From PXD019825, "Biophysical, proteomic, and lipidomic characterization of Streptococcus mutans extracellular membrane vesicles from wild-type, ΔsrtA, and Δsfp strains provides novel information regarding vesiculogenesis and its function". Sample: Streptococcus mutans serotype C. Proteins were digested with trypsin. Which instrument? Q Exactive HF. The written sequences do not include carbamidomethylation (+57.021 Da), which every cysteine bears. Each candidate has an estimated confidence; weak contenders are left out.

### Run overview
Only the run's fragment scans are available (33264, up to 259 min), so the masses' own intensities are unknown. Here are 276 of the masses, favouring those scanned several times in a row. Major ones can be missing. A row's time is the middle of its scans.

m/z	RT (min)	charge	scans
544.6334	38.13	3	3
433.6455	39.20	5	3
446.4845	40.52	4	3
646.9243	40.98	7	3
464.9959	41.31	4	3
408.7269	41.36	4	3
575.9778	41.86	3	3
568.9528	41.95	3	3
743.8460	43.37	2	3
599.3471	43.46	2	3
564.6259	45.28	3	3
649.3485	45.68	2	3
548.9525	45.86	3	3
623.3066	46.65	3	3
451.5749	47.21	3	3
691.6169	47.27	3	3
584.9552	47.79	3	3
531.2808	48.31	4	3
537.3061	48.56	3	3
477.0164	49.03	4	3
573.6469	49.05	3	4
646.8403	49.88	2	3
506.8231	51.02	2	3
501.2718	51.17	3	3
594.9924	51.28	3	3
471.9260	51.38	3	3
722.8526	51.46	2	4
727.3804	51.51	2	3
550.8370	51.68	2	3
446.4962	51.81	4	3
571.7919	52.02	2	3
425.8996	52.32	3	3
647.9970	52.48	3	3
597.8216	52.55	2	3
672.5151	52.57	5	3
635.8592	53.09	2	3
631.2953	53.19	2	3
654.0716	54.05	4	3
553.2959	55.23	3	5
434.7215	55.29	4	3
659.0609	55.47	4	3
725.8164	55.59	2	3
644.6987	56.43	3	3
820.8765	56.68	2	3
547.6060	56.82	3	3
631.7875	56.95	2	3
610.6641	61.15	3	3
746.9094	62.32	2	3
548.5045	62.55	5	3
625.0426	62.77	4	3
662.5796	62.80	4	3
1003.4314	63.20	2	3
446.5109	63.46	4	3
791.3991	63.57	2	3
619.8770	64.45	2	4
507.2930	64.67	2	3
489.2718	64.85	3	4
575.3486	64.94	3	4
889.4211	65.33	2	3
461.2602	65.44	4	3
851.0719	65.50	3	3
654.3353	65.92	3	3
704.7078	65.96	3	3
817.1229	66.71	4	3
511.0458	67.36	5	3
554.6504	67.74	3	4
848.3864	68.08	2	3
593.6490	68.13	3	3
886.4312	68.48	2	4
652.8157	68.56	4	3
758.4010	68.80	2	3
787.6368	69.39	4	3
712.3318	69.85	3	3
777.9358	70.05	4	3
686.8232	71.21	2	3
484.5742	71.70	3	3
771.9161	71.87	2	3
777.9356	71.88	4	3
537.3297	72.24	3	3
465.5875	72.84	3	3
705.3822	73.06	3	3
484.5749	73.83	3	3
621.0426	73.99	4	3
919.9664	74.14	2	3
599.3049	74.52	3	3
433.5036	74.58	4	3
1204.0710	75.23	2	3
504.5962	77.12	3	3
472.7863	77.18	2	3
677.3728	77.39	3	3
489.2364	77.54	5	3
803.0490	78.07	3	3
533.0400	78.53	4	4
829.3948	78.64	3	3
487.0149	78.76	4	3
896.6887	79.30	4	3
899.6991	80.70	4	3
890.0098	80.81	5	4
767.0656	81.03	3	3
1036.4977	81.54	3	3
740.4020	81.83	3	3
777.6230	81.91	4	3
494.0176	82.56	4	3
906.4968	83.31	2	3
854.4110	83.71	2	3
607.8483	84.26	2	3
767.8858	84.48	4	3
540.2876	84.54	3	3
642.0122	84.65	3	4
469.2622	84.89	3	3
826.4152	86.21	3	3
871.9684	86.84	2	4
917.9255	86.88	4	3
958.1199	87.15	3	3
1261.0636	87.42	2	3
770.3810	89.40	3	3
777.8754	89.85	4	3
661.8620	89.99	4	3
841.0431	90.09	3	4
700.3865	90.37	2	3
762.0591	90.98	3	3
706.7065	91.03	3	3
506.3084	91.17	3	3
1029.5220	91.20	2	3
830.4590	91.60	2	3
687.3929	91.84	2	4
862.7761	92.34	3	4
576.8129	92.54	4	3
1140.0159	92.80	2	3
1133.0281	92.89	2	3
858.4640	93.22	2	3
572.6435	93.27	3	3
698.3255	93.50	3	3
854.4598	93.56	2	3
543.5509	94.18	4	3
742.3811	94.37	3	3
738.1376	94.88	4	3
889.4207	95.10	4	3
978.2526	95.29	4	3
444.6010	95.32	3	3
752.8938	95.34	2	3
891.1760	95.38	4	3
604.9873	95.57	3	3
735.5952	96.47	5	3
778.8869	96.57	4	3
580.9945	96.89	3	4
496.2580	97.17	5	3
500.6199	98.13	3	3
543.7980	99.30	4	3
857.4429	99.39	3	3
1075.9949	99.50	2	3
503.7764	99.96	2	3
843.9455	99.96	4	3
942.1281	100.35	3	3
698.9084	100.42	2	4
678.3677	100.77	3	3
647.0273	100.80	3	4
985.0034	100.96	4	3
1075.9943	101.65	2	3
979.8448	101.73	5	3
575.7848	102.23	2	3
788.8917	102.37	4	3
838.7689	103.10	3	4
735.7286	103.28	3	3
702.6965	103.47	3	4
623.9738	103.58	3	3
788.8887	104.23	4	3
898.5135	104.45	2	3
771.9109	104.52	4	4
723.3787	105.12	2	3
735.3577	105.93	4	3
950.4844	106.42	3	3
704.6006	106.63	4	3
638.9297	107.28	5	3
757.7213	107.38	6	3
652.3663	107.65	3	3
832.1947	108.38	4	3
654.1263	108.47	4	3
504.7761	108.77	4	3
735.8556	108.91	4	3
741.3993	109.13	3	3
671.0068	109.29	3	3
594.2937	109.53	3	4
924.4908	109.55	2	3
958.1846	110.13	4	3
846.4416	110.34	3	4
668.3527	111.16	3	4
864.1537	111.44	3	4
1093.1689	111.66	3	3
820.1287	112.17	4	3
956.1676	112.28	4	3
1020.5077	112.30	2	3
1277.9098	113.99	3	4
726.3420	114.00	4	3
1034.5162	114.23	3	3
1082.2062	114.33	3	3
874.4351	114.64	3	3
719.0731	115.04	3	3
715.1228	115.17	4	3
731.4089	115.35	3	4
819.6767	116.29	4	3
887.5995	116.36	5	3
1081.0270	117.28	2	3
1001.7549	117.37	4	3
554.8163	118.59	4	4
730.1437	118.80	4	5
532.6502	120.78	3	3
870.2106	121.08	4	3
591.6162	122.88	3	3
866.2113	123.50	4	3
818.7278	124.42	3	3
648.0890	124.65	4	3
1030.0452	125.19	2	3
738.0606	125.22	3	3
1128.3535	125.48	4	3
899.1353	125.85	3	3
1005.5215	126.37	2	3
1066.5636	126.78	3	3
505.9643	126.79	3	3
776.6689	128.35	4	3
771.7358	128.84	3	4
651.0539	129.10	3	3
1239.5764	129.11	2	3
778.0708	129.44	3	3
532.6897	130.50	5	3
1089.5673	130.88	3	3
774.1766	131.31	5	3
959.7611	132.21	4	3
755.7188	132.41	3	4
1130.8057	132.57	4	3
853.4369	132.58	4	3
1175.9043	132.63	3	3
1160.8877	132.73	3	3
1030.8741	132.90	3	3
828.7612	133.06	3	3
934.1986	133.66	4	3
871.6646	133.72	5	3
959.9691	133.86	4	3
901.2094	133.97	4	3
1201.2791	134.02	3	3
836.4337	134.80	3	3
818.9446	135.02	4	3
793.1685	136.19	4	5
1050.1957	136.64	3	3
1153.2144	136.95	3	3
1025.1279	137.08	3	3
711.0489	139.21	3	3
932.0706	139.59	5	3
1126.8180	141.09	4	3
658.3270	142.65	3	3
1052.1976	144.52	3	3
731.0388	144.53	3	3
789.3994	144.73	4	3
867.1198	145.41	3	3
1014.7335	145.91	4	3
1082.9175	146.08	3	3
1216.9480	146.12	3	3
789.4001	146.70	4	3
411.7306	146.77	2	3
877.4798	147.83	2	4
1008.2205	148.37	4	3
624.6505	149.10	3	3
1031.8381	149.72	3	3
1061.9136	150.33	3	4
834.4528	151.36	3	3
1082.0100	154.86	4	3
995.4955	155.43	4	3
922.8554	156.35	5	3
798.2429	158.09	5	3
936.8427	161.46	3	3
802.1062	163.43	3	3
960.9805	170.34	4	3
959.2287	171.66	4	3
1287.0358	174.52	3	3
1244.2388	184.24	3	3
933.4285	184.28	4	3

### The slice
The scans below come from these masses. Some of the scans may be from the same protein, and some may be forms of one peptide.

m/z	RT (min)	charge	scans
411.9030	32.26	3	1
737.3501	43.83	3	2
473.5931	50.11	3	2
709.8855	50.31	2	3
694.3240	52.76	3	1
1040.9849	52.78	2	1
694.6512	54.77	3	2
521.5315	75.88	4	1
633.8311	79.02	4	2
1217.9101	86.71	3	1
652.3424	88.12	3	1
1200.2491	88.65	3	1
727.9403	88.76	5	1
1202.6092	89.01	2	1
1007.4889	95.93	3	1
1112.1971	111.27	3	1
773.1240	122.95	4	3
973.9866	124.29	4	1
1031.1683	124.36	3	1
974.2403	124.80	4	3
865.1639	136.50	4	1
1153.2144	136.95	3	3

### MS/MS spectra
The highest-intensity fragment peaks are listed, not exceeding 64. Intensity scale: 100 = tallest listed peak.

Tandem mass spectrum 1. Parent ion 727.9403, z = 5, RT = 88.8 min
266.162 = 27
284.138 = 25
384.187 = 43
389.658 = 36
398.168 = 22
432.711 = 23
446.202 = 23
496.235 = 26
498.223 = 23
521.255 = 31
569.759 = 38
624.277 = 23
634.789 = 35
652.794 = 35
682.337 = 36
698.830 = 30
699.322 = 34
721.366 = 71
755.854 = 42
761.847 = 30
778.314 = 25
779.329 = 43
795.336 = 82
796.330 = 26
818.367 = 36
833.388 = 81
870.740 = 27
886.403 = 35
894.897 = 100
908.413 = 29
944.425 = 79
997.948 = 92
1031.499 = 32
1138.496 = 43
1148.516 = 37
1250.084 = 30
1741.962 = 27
Identified fragments: y5+ 521.26, y7+ +SL 721.37, y13++ 699.32, y14++ +L 755.85, y16++ +YD 894.90, y17++ +V 944.43, b2+ +HK 266.16, b5+ +NED 624.28, b7+ +GN 795.34, b7++ 398.17, b8+ +L 908.41, b10+ +TE 1138.50, b10++ 569.76, b15++ 818.37, y16-NH3++ 886.40, b7-NH3+ 778.31, b7-NH3++ 389.66, b8-NH3++ 446.20, b9-H2O++ 496.24, b12-H2O++ 652.79, int PSAQ 384.19
Suggested sequence: HKNEDGNLTEPSAQNLVYDLEPNANLSLTTDGK plus a calcium ion in place of two protons (+37.947 Da), site not determined (40%); or anything else (60%)

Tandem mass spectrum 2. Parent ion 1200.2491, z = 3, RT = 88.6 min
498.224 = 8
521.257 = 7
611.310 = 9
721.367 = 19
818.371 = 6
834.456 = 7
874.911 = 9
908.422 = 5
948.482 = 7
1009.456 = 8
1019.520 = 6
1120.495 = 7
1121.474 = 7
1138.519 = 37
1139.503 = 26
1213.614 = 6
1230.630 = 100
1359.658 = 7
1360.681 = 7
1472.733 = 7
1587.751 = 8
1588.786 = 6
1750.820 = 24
Identified fragments: y5+ 521.26, y7+ +SL 721.37, y8+ +L 834.46, y9+ +N 948.48, y10+ +A 1019.52, y12+ +PN 1230.63, y13+ +E 1359.66, y14+ +L 1472.73, y15+ +D 1587.75, y16+ +Y 1750.82, b8+ 908.42, b9+ +T 1009.46, b10+ +E 1138.52, b15++ 818.37, b16++ +L 874.91, y12-NH3+ 1213.61, b10-H2O+ 1120.50, b10-NH3+ 1121.47, int PSAQNL 611.31
Suggested sequence: HKNEDGNLTEPSAQNLVYDLEPNANLSLTTDGK picked at isotope +1 (90%)

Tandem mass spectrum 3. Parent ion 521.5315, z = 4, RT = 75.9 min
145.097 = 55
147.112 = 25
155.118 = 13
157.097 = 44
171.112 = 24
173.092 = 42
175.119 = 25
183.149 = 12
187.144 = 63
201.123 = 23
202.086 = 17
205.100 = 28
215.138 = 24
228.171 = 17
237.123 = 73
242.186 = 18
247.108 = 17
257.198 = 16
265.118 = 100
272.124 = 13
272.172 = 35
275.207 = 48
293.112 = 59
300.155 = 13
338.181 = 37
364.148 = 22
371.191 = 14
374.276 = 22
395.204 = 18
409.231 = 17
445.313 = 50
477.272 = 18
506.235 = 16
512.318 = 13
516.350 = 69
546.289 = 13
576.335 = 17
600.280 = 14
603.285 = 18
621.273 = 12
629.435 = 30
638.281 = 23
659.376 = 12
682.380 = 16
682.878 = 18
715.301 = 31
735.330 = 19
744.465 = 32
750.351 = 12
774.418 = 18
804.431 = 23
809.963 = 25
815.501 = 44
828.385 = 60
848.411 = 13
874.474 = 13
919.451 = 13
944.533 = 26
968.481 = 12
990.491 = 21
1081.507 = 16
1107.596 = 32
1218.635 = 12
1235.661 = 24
Identified fragments: y1+ +K 147.11, y2+ +K 275.21, y3+ +V 374.28, y4+ +A 445.31, y5+ +A 516.35, y6+ +L 629.44, y7+ +D 744.47, y8+ +A 815.50, y9+ +E 944.53, y10+ +Y 1107.60, y11+ +Q 1235.66, y12++ +K 682.38, y15++ +AAL 809.96, y16++ +E 874.47, b2+ +AT 173.09, y2-H2O+ 257.20, y11-NH3+ 1218.64, a2+ 145.10, int EAA 272.12, int ADL 300.16, int YEA 364.15, int ADLA 371.19, y12++ isotope 682.88
Suggested sequence: ATYEAALKQYEADLAAVKK (99%)

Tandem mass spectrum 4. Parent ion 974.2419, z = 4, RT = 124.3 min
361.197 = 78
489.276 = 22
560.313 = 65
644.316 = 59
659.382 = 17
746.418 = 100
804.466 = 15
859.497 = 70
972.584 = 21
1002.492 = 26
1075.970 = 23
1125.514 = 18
Identified fragments: y4+ 489.28, y5+ +A 560.31, y6+ +V 659.38, y7+ +S 746.42, y8+ +L 859.50, y9+ +L 972.58, b7+ 804.47
Suggested sequence: NTSIFIKNEFTFYDEDGKPIDFDNALLSVASLNR (35%); or NTSIFIKNEFTFYDEDGKPINFDNALLSVASLNR picked at isotope +1 (20%); or anything else (45%)

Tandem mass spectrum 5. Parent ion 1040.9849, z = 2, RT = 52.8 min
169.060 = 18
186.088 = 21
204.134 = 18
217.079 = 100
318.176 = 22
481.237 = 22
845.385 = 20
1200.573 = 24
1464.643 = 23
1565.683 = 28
Identified fragments: y2+ +GK 204.13, y3+ +N 318.18, y4+ +Y 481.24, y7+ +NSY 845.39, y10+ +NLQ 1200.57, b2+ +GQ 186.09, b2-NH3+ 169.06
Suggested sequence: GQSATATYTNLQNSYYNGK (90%)

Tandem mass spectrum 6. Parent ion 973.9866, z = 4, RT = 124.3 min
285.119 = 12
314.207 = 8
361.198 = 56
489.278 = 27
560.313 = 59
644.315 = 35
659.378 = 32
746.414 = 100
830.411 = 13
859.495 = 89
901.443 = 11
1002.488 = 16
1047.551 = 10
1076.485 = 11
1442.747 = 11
Identified fragments: y4+ 489.28, y5+ +A 560.31, y6+ +V 659.38, y7+ +S 746.41, y8+ +L 859.50, b9+ 1047.55, b12+ +FTF 1442.75, b3-H2O+ 285.12, int LLS 314.21
Suggested sequence: NTSIFIKNEFTFYDEDGKPINFDNALLSVASLNR (60%); or anything else (40%)

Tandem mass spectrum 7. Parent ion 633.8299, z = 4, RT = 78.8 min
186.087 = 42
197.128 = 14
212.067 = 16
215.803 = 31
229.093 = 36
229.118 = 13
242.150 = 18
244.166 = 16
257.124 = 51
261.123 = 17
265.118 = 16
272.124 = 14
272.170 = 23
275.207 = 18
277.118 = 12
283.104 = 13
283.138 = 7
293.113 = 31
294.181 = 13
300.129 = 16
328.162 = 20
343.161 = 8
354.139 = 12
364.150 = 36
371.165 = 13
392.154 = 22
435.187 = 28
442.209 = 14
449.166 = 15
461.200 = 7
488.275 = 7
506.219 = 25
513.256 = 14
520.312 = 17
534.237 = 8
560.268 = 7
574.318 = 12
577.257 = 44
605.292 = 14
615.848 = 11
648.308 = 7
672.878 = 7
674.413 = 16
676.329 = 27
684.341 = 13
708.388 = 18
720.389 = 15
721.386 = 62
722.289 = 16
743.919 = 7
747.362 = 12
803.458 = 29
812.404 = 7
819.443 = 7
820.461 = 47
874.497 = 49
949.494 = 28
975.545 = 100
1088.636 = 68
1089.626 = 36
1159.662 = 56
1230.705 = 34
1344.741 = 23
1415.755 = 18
Identified fragments: y2+ +KK 275.21, y6+ 674.41, y7+ +E 803.46, y8+ +A 874.50, y9+ +T 975.55, y9++ 488.28, y10+ +L 1088.64, y11+ +A 1159.66, y12+ +A 1230.71, y12++ 615.85, y13+ +N 1344.74, y13++ 672.88, y14++ +A 708.39, y15++ +A 743.92, b4+ 435.19, b5+ +A 506.22, b6+ +A 577.26, b7+ +V 676.33, b8+ +A 747.36, int AAV 242.15, int AAN 257.12, int EAA 272.12, int ANN 300.13, int AANA 328.16, int AYE 364.15, int AANN 371.17
Suggested sequence: AAYEAAVAANNAANAALTAENTAIKK (99%)

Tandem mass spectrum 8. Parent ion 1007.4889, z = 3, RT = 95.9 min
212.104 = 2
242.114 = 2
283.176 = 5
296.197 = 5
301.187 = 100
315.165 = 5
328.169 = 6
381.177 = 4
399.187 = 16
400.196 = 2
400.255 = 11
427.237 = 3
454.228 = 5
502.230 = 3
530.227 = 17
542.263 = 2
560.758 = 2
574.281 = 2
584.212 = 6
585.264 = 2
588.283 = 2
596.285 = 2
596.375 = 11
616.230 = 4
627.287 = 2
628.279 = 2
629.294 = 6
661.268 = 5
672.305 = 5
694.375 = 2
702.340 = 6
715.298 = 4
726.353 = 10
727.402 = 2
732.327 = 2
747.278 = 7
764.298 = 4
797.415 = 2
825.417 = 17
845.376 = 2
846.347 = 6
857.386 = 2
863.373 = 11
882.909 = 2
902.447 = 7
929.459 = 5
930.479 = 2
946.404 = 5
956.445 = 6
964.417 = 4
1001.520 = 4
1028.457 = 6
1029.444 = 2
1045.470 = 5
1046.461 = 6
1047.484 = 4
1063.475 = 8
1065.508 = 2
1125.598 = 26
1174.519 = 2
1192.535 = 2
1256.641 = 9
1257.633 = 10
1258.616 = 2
Identified fragments: y3+ +PGK 301.19, y4+ +V 400.26, y6+ +PV 596.38, y9+ +SDM 929.46, y11+ +PV 1125.60, y12+ +M 1256.64, b7+ 764.30, b8+ +V 863.37, b9+ +T 964.42, b10+ +V 1063.48, y3-H2O+ 283.18, y8-NH3+ 825.42, y25-H2O++ 1258.62, b6-NH3+ 584.21, b7-NH3+ 747.28, b8-H2O+ 845.38, b8-NH3+ 846.35, b9-H2O+ 946.40, b10-H2O+ 1045.47, b10-NH3+ 1046.46, b12-NH3+ 1174.52, int PN 212.10, int SGP 242.11, int PVV 296.20, int TNV 315.17, int VMP 328.17, int PVSD 399.19, int VMPV 427.24, int PVSDM 530.23
Suggested sequence: MSGPNNYVTVGATSATNVMPVSDMPVVPGK (90%)

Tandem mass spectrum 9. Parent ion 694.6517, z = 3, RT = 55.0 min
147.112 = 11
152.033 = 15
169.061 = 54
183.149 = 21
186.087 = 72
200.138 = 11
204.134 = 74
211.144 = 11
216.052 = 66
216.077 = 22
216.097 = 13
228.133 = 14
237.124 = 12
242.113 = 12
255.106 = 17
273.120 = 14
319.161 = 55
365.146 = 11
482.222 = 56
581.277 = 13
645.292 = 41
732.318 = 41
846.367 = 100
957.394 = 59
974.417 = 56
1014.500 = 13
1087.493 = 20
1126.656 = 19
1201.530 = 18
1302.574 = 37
Against scan 5, this peptide measures about 0.98 Da heavier. The peaks in common include scan 5's b2+ and y2+. Shifted by that mass: scan 5's y3+ to 319.16, y4+ to 482.22, y7+ to 846.37, y10+ to 1201.53.
Identified fragments: y1+ +K 147.11, y2+ +G 204.13, y3+ +N[Deamidated] 319.16, y4+ +Y 482.22, y5+ +Y 645.29, y6+ +S 732.32, y7+ +N 846.37, y8+ +Q 974.42, y9+ +L 1087.49, y10+ +N 1201.53, y11+ +T 1302.57, b2+ +GQ 186.09, b3+ +S 273.12, y8-NH3+ 957.39, b2-NH3+ 169.06, b3-H2O+ 255.11, int NL-CO 200.14, int QS 216.10, int NL 228.13, int NSY 365.15
Suggested sequence: GQSATATYTNLQNSYYN[Deamidated]GK (99%)

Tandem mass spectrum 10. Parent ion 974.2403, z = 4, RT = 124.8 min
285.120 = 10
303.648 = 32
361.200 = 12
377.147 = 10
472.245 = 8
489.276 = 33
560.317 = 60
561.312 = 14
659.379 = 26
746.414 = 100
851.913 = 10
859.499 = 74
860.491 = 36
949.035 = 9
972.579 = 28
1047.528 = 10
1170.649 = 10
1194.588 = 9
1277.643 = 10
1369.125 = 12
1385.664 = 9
Identified fragments: y4+ 489.28, y5+ +A 560.32, y6+ +V 659.38, y7+ +S 746.41, y8+ +L 859.50, y9+ +L 972.58, b9+ 1047.53, b23++ 1369.13, y4-NH3+ 472.25, b3-H2O+ 285.12, b11-H2O+ 1277.64, b14-H2O++ 851.91, int FDN 377.15
Suggested sequence: NTSIFIKNEFTFYDEDGKPIDFDNALLSVASLNR (50%); or NTSIFIKNEFTFYDEDGKPINFDNALLSVASLNR picked at isotope +1 (10%); or anything else (40%)

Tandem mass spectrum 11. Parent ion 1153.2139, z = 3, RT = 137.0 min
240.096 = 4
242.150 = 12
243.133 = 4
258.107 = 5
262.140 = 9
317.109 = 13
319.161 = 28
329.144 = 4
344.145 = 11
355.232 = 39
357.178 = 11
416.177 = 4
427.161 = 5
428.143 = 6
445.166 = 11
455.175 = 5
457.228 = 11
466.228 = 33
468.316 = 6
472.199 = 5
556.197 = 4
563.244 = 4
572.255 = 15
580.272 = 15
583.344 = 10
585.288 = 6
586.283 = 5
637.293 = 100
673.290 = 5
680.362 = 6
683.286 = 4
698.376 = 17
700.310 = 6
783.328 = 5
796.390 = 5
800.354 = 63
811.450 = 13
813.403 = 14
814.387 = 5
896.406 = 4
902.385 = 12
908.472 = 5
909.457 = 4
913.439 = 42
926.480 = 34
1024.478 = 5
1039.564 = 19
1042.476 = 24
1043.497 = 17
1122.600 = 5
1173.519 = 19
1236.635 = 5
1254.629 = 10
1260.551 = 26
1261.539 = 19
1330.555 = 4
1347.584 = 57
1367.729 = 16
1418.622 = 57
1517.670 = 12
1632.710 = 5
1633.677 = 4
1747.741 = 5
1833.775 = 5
Identified fragments: y2+ +DK 262.14, y3+ +G 319.16, y4+ +F 466.23, y5+ +N 580.27, y6+ +G 637.29, y7+ +Y 800.35, y8+ +L 913.44, y8++ 457.23, y9+ +E 1042.48, y10+ +M 1173.52, y11+ +S 1260.55, y12+ +S 1347.58, y13+ +A 1418.62, y15+ +DV 1632.71, y17+ +SN 1833.78, b3+ +ILQ 355.23, b4+ +L 468.32, b5+ +D 583.34, b6+ +D 698.38, b7+ +L 811.45, b8+ +D 926.48, b9+ +I 1039.56, b12+ +TNL 1367.73, y5-NH3+ 563.24, y7-NH3+ 783.33, y8-NH3+ 896.41, y9-H2O+ 1024.48, y12-NH3+ 1330.56, b6-H2O+ 680.36, b8-H2O+ 908.47, b8-NH3+ 909.46, b10-H2O+ 1122.60, b11-H2O+ 1236.64, int EQ-H2O 240.10, int LQ 242.15, int LE 243.13, int EQ 258.11, int SND 317.11, int NDV 329.14, int LDD 344.15, int QLD 357.18, int SNDV 416.18, int QSND 445.17, int QLDD 472.20
Suggested sequence: ILQLDDLDITNLEQSNDVASSMELYGNFGDK (99%)

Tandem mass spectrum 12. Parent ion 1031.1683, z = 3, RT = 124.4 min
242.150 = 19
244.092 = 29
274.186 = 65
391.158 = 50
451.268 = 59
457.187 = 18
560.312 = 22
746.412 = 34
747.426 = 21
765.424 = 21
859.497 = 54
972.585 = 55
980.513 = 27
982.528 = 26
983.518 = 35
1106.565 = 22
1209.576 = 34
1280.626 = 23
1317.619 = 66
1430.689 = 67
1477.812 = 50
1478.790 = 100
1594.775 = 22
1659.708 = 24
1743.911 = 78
Identified fragments: y5+ 560.31, y7+ +SV 746.41, y8+ +L 859.50, y9+ +L 972.59, b2+ +NE 244.09, b3+ +F 391.16
Suggested sequence: NEFTFYDEDGKPIDFDNALLSVASLNR picked at isotope +1 (60%); or anything else (40%)

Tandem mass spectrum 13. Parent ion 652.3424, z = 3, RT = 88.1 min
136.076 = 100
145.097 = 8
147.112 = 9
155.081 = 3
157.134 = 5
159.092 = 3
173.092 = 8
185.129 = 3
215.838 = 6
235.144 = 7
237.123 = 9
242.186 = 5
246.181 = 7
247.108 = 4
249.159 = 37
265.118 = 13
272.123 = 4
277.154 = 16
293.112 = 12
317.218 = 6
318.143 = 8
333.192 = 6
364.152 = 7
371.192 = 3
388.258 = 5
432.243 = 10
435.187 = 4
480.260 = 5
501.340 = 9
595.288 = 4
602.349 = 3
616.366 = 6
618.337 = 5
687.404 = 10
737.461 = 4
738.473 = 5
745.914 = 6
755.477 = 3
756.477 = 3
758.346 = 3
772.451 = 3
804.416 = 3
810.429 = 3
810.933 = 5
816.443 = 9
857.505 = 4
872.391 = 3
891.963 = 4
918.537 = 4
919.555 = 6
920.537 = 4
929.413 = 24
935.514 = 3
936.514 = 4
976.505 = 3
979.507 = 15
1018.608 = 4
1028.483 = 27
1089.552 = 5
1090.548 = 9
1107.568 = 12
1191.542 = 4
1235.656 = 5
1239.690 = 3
Against scan 3, this peptide measures about 128.09 Da lighter. The peaks in common include that scan's b2+ and y1+. Shifted by that mass: scan 3's y3+ to 246.18 (y2+ here), y4+ to 317.22 (y3+ here), y5+ to 388.26 (y4+ here), y6+ to 501.34 (y5+ here), y7+ to 616.37 (y6+ here).
Identified fragments: y1+ +K 147.11, y2+ +V 246.18, y3+ +A 317.22, y4+ +A 388.26, y5+ +L 501.34, y6+ +D 616.37, y7+ +A 687.40, y8+ +E 816.44, y9+ +Y 979.51, y10+ +Q 1107.57, y11+ +K 1235.66, y11++ 618.34, y14++ +AAL 745.91, y15++ +E 810.43, y16++ +Y 891.96, b2+ +AT 173.09, b9+ 976.51, y10-H2O+ 1089.55, y10-NH3+ 1090.55, b2-H2O+ 155.08, b3-H2O+ 318.14, a2+ 145.10, int AL-CO 157.13, int AL 185.13, int TY-CO 237.12, int LK 242.19, int TY-H2O 247.11, int TY 265.12, int EAA 272.12, int YE 293.11, int YEA 364.15, int ADLA 371.19, int YEAA 435.19, imm Y 136.08, y15++ isotope 810.93
Suggested sequence: ATYEAALKQYEADLAAVK (99%)
Another precursor seems to contribute: RVVVSLTYVYGIGLPTSK, charge 3, m/z 651.38; its peaks: y4+ 432.24, y6+ 602.35, b7+ 755.48, y8+ 772.45, b8+ 918.54, y9+ 935.51

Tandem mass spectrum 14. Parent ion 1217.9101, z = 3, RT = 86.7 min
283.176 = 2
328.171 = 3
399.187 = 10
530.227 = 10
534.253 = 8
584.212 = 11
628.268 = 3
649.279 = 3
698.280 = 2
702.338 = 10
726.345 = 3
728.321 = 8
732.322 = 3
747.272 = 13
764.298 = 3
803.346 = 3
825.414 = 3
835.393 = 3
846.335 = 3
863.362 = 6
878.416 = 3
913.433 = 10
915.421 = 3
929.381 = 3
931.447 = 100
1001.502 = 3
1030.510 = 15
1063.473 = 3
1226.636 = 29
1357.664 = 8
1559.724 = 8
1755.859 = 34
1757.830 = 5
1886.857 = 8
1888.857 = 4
Identified fragments: y5+ 534.25, y6+ +D 649.28, y9+ +PGK 931.45, y10+ +V 1030.51, y12+ +PV 1226.64, y13+ +M 1357.66, y15+ +SD 1559.72, y17+ +PV 1755.86, y17++ 878.42, y18+ +M 1886.86, b7+ 764.30, b8+ +V 863.36, b10+ +TV 1063.47, y9-H2O+ 913.43, b6-NH3+ 584.21, b7-NH3+ 747.27, b8-NH3+ 846.34, int PGK 283.18, int PVSD 399.19, int PVSDM 530.23
Suggested sequence: MSGPNNYVTVGATSATNVMPVSDMPVVPGKDNTDGK picked at isotope +1 (85%); or anything else (15%)

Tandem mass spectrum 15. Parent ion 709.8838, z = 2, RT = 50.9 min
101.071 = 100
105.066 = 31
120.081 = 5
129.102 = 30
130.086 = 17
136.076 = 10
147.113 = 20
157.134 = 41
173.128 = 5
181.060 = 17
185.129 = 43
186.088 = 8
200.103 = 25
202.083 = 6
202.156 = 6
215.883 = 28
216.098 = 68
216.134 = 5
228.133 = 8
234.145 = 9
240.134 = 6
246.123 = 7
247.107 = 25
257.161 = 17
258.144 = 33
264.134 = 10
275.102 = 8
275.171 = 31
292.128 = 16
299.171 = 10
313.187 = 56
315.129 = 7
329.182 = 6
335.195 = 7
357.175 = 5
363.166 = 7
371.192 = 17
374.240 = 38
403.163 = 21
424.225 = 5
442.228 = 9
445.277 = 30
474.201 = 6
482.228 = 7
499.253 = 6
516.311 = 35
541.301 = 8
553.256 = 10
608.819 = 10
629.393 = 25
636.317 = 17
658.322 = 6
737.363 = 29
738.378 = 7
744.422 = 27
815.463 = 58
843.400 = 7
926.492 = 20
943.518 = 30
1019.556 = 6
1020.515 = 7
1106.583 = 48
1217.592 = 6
Identified fragments: y1+ +K 147.11, y2+ +Q 275.17, y3+ +V 374.24, y4+ +A 445.28, y5+ +A 516.31, y6+ +L 629.39, y7+ +D 744.42, y8+ +A 815.46, y9+ +Q 943.52, y10+ +Y 1106.58, b2+ +LA 185.13, b3+ +Q 313.19, y1-H2O+ 129.10, y1-NH3+ 130.09, y2-H2O+ 257.16, y2-NH3+ 258.14, y9-NH3+ 926.49, y11-H2O++ 608.82, b6-NH3+ 658.32, a2+ 157.13, int AQ 200.10, int VQ 228.13, int QY-CO 264.13, int QY 292.13, int AVQ 299.17, int QAD 315.13, int AQY 363.17, int ADLA 371.19, imm Q 101.07, imm Y 136.08
Suggested sequence: LAQYQADLAAVQK (99%)

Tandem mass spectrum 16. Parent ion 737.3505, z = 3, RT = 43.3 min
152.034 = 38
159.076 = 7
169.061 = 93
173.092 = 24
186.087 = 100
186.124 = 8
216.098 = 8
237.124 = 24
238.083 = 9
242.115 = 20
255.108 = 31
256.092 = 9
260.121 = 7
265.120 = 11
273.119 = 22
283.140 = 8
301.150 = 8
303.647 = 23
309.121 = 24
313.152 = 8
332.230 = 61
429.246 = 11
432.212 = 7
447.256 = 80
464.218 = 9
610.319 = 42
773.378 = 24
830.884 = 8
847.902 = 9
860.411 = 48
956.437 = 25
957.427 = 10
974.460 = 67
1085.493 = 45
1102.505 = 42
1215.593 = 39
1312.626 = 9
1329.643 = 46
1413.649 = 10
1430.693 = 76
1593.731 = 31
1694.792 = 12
Relative to scan 9, this peptide measures about 128.10 Da heavier. Recurring here: that scan's b2+ and b3+. Shifted by that mass: scan 9's y2+ to 332.23 (y3+ here), y3+ to 447.26 (y4+ here), y4+ to 610.32 (y5+ here), y5+ to 773.38 (y6+ here), y6+ to 860.41 (y7+ here).
Identified fragments: y3+ +GKK 332.23, y4+ +N[Deamidated] 447.26, y5+ +Y 610.32, y6+ +Y 773.38, y7+ +S 860.41, y8+ +N 974.46, y9+ +Q 1102.51, y10+ +L 1215.59, y11+ +N 1329.64, y12+ +T 1430.69, y13+ +Y 1593.73, y14+ +T 1694.79, y14++ 847.90, b2+ +GQ 186.09, b3+ +S 273.12, y4-H2O+ 429.25, y8-H2O+ 956.44, y8-NH3+ 957.43, y9-NH3+ 1085.49, y11-NH3+ 1312.63, y12-NH3+ 1413.65, b2-NH3+ 169.06, b3-H2O+ 255.11, b3-NH3+ 256.09, int SA 159.08, int AT 173.09, int GK 186.12, int QS 216.10, int TY-CO 237.12, int TY 265.12, int N[Deamidated]GK 301.15
Suggested sequence: GQSATATYTNLQNSYYN[Deamidated]GKK (99%)

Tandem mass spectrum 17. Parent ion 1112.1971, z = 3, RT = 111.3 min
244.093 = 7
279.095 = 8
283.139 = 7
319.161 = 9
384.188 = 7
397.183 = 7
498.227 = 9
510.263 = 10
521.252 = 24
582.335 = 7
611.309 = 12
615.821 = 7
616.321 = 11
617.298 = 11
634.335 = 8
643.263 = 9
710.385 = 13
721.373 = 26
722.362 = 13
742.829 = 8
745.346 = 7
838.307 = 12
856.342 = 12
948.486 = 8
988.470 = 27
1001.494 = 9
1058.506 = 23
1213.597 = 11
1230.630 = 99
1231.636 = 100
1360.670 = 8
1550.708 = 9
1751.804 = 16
Identified fragments: y3+ +DGK 319.16, y5+ +TT 521.25, y6+ +L 634.34, y7+ +S 721.37, y9+ +NL 948.49, y10++ +A 510.26, y12+ +PN 1230.63, y12++ 615.82, b2+ +NE 244.09, b6+ 643.26, y6-H2O+ 616.32, y12-NH3+ 1213.60, b8-NH3+ 856.34, int YD 279.10, int PNA 283.14, int PSAQ 384.19, int PNAN 397.18, int PSAQN 498.23, int PSAQNL 611.31, y12+ isotope 1231.64
Suggested sequence: NEDGNLTEPSAQNLVYDLEPNANLSLTTDGK picked at isotope +2 (60%); or NEDGNLTEPSAQN[Deamidated]LVYDLEPNANLSLTTDGK picked at isotope +1 (20%); or NEDGNLTEPSAQ[Deamidated]NLVYDLEPNANLSLTTDGK picked at isotope +1 (5%); or anything else (15%)

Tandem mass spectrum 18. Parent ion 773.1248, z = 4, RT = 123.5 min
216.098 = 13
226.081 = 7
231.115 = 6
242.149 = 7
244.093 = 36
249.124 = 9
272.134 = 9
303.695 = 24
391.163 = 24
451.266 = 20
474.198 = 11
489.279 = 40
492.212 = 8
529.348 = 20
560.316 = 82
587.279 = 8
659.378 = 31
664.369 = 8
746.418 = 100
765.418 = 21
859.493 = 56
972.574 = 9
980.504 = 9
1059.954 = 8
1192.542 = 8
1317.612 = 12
Identified fragments: y4+ 489.28, y5+ +A 560.32, y6+ +V 659.38, y7+ +S 746.42, y8+ +L 859.49, y9+ +L 972.57, b2+ +NE 244.09, b3+ +F 391.16, b4+ +T 492.21, y2-NH3+ 272.13, b2-H2O+ 226.08, b4-H2O+ 474.20, a2+ 216.10, int FT-H2O 231.12, int FT 249.12, int PINFD 587.28
Suggested sequence: NEFTFYDEDGKPINFDNALLSVASLNR (90%)

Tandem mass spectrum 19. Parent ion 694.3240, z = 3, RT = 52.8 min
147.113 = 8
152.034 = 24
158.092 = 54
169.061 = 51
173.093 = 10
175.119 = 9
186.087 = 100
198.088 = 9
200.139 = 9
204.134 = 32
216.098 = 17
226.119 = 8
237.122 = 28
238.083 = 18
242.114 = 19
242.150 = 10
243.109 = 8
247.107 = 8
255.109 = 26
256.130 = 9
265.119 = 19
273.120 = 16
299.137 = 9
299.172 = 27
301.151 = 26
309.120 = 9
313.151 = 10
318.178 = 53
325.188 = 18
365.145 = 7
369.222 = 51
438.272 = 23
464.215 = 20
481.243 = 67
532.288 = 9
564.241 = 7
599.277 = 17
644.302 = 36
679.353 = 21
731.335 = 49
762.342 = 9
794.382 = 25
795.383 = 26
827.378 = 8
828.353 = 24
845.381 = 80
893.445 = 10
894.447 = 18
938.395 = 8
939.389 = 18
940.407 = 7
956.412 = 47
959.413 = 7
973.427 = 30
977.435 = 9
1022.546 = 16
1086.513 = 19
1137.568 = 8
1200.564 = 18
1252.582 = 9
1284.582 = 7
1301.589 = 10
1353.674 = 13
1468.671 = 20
Same neutral mass as scan 5, at another charge and at about the same time. The peaks in common include that scan's b2+, y2+, y3+, y4+, y7+ and y10+.
Identified fragments: y1+ +K 147.11, y2+ +G 204.13, y3+ +N 318.18, y4+ +Y 481.24, y5+ +Y 644.30, y6+ +S 731.34, y7+ +N 845.38, y8+ +Q 973.43, y9+ +L 1086.51, y10+ +N 1200.56, b2+ +GQ 186.09, b3+ +S 273.12, y3-NH3+ 301.15, y4-NH3+ 464.22, y7-H2O+ 827.38, y7-NH3+ 828.35, y8-NH3+ 956.41, y11-NH3+ 1284.58, b2-NH3+ 169.06, b3-H2O+ 255.11, b7-H2O+ 599.28, b8-H2O+ 762.34, b10-H2O+ 977.44, a2+ 158.09, int AT 173.09, int QS-H2O 198.09, int QS 216.10, int TY-CO 237.12, int LQ 242.15, int QN 243.11, int TY-H2O 247.11, int TY 265.12, int NSY 365.15
Suggested sequence: GQSATATYTNLQNSYYNGK (99%)
Another precursor seems to contribute: NAIANQDTDDKVDFYPPR, charge 3, m/z 693.66; its peaks: y1+ 175.12, b3+ 299.17, y3+ 369.22, y4+ 532.29, y5+ 679.35, y6+ 794.38, y7+ 893.45

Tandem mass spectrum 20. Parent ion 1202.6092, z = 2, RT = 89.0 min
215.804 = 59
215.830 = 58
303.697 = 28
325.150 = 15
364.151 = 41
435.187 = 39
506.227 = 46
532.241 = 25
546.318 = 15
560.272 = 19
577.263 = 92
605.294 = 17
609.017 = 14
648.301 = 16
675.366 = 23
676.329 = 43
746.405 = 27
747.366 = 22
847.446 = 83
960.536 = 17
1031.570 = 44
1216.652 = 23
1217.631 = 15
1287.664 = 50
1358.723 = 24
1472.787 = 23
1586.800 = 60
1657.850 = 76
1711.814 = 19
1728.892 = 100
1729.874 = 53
Compared with scan 7, this peptide measures about 128.09 Da lighter. Recurring here: that scan's b4+, b5+, b6+, b7+ and b8+. Moved by the same mass: scan 7's y6+ to 546.32 (y5+ here), y7+ to 675.37 (y6+ here), y8+ to 746.41 (y7+ here), y9+ to 847.45 (y8+ here), y10+ to 960.54 (y9+ here).
Identified fragments: y5+ 546.32, y6+ +E 675.37, y7+ +A 746.41, y8+ +T 847.45, y9+ +L 960.54, y10+ +A 1031.57, y12+ +NA 1216.65, y14+ +AA 1358.72, y15+ +N 1472.79, y16+ +N 1586.80, y17+ +A 1657.85, y18+ +A 1728.89, b4+ 435.19, b5+ +A 506.23, b6+ +A 577.26, b7+ +V 676.33, b8+ +A 747.37, b19+ 1729.87, b19-H2O+ 1711.81, int AYE 364.15
Suggested sequence: AAYEAAVAANNAANAALTAENTAIK (99%)

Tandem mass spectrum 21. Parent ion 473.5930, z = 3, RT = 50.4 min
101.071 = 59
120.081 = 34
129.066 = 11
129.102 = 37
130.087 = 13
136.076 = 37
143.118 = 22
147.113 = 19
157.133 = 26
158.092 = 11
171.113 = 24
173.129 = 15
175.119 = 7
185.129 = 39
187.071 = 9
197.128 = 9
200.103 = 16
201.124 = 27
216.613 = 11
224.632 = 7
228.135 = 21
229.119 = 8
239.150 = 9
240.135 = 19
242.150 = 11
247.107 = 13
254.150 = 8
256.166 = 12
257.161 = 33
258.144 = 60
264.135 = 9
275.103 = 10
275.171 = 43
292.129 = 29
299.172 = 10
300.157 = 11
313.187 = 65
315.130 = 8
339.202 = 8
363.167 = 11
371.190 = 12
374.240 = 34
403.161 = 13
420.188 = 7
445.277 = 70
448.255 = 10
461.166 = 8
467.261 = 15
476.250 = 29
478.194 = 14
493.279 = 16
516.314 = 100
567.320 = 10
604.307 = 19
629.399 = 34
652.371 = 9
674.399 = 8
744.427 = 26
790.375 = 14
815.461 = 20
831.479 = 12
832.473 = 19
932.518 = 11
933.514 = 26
The same neutral mass as scan 15, at another charge. Recurring here: that scan's y1+, y2+, y3+, y4+, y5+, y6+, y7+ and y8+.
Identified fragments: y1+ +K 147.11, y2+ +Q 275.17, y3+ +V 374.24, y4+ +A 445.28, y5+ +A 516.31, y6+ +L 629.40, y7+ +D 744.43, y8+ +A 815.46, b2+ +LA 185.13, b3+ +Q 313.19, b4+ +Y 476.25, b5+ +Q 604.31, b7+ +AD 790.38, y1-H2O+ 129.10, y1-NH3+ 130.09, y2-H2O+ 257.16, y2-NH3+ 258.14, a2+ 157.13, a4+ 448.26, int AV-CO 143.12, int AV 171.11, int AD 187.07, int AQ 200.10, int DL-CO 201.12, int VQ 228.14, int DL 229.12, int AAV 242.15, int LAA 256.17, int QY-CO 264.14, int QY 292.13, int AVQ 299.17, int ADL 300.16, int QAD 315.13, int AQY 363.17, int ADLA 371.19, int QYQ 420.19, int YQAD 478.19, imm Q 101.07, imm Y 136.08
Suggested sequence: LAQYQADLAAVQK (99%)

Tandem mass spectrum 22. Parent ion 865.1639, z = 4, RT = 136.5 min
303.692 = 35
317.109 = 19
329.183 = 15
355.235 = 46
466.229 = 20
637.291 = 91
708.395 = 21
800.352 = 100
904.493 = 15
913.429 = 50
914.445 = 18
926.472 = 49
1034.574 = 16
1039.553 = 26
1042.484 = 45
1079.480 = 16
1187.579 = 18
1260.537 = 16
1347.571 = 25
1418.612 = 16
Same neutral mass as scan 11, at another charge and at about the same time. Recurring here: that scan's y4+, y6+, y7+, y8+, y9+, y11+, y12+ and y13+.
Identified fragments: y4+ 466.23, y6+ +GN 637.29, y7+ +Y 800.35, y8+ +L 913.43, y9+ +E 1042.48, y11+ +SM 1260.54, y12+ +S 1347.57, y13+ +A 1418.61, b3+ +ILQ 355.24, b8+ 926.47, b9+ +I 1039.55
Suggested sequence: ILQLDDLDITNLEQSNDVASSMELYGNFGDK (90%)

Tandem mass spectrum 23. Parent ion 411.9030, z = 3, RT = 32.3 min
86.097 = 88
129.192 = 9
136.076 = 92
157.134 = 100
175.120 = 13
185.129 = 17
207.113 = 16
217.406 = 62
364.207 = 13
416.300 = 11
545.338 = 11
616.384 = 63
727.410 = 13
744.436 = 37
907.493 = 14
Identified fragments: y1+ +R 175.12, y3+ +LK 416.30, y4+ +E 545.34, y5+ +A 616.38, y6+ +Q 744.44, y7+ +Y 907.49, b2+ +AL 185.13, y6-NH3+ 727.41, y6-NH3++ 364.21, a2+ 157.13, imm L/I 86.10, imm Y 136.08
Suggested sequence: ALAAYQAELKR (99%)

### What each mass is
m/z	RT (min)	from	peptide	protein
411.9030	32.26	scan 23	ALAAYQAELKR	pac (or a close relative)
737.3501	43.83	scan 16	GQSATATYTNLQNSYYN[Deamidated]GKK	pac (or a close relative)
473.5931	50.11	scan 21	LAQYQADLAAVQK	pac (or a close relative)
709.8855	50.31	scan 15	LAQYQADLAAVQK	pac (or a close relative)
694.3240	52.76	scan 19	GQSATATYTNLQNSYYNGK	pac (or a close relative)
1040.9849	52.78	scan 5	GQSATATYTNLQNSYYNGK	pac (or a close relative)
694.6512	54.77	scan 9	GQSATATYTNLQNSYYN[Deamidated]GK	pac (or a close relative)
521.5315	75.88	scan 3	ATYEAALKQYEADLAAVKK	pac (or a close relative)
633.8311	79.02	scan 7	AAYEAAVAANNAANAALTAENTAIKK	pac (or a close relative)
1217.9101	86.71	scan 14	MSGPNNYVTVGATSATNVMPVSDMPVVPGKDNTDGK picked at isotope +1	a variant or close relative of pac
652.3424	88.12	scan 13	ATYEAALKQYEADLAAVK	pac (or a close relative)
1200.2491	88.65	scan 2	HKNEDGNLTEPSAQNLVYDLEPNANLSLTTDGK picked at isotope +1	pac (or a close relative)
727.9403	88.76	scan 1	HKNEDGNLTEPSAQNLVYDLEPNANLSLTTDGK with a calcium ion in place of two protons (+37.947 Da) (unlocalised) (only a guess)	pac (or a close relative), if the peptide is right
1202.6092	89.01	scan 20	AAYEAAVAANNAANAALTAENTAIK	pac (or a close relative)
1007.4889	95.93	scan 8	MSGPNNYVTVGATSATNVMPVSDMPVVPGK	a variant or close relative of pac
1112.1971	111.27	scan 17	NEDGNLTEPSAQNLVYDLEPNANLSLTTDGK picked at isotope +2 (uncertain)	pac (or a close relative)
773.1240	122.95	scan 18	NEFTFYDEDGKPINFDNALLSVASLNR	a variant or close relative of pac
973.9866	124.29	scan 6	NTSIFIKNEFTFYDEDGKPINFDNALLSVASLNR (uncertain)	a variant or close relative of pac, if the peptide is right
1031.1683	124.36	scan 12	NEFTFYDEDGKPIDFDNALLSVASLNR picked at isotope +1 (uncertain)	a variant or close relative of pac, if the peptide is right
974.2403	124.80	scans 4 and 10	NTSIFIKNEFTFYDEDGKPIDFDNALLSVASLNR (uncertain)	a variant or close relative of pac, if the peptide is right
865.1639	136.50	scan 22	ILQLDDLDITNLEQSNDVASSMELYGNFGDK	pac (or a close relative)
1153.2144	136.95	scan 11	ILQLDDLDITNLEQSNDVASSMELYGNFGDK	pac (or a close relative)

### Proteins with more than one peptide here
- Scans 2, 3, 5, 7, 8, 9, 11, 13, 14, 15, 16, 17, 18, 19, 20, 21, 22 and 23: 14 peptides of Major cell-surface adhesin PAc (pac, P11657) or of its close relatives. Scans 1, 4, 6, 10 and 12 may belong here too.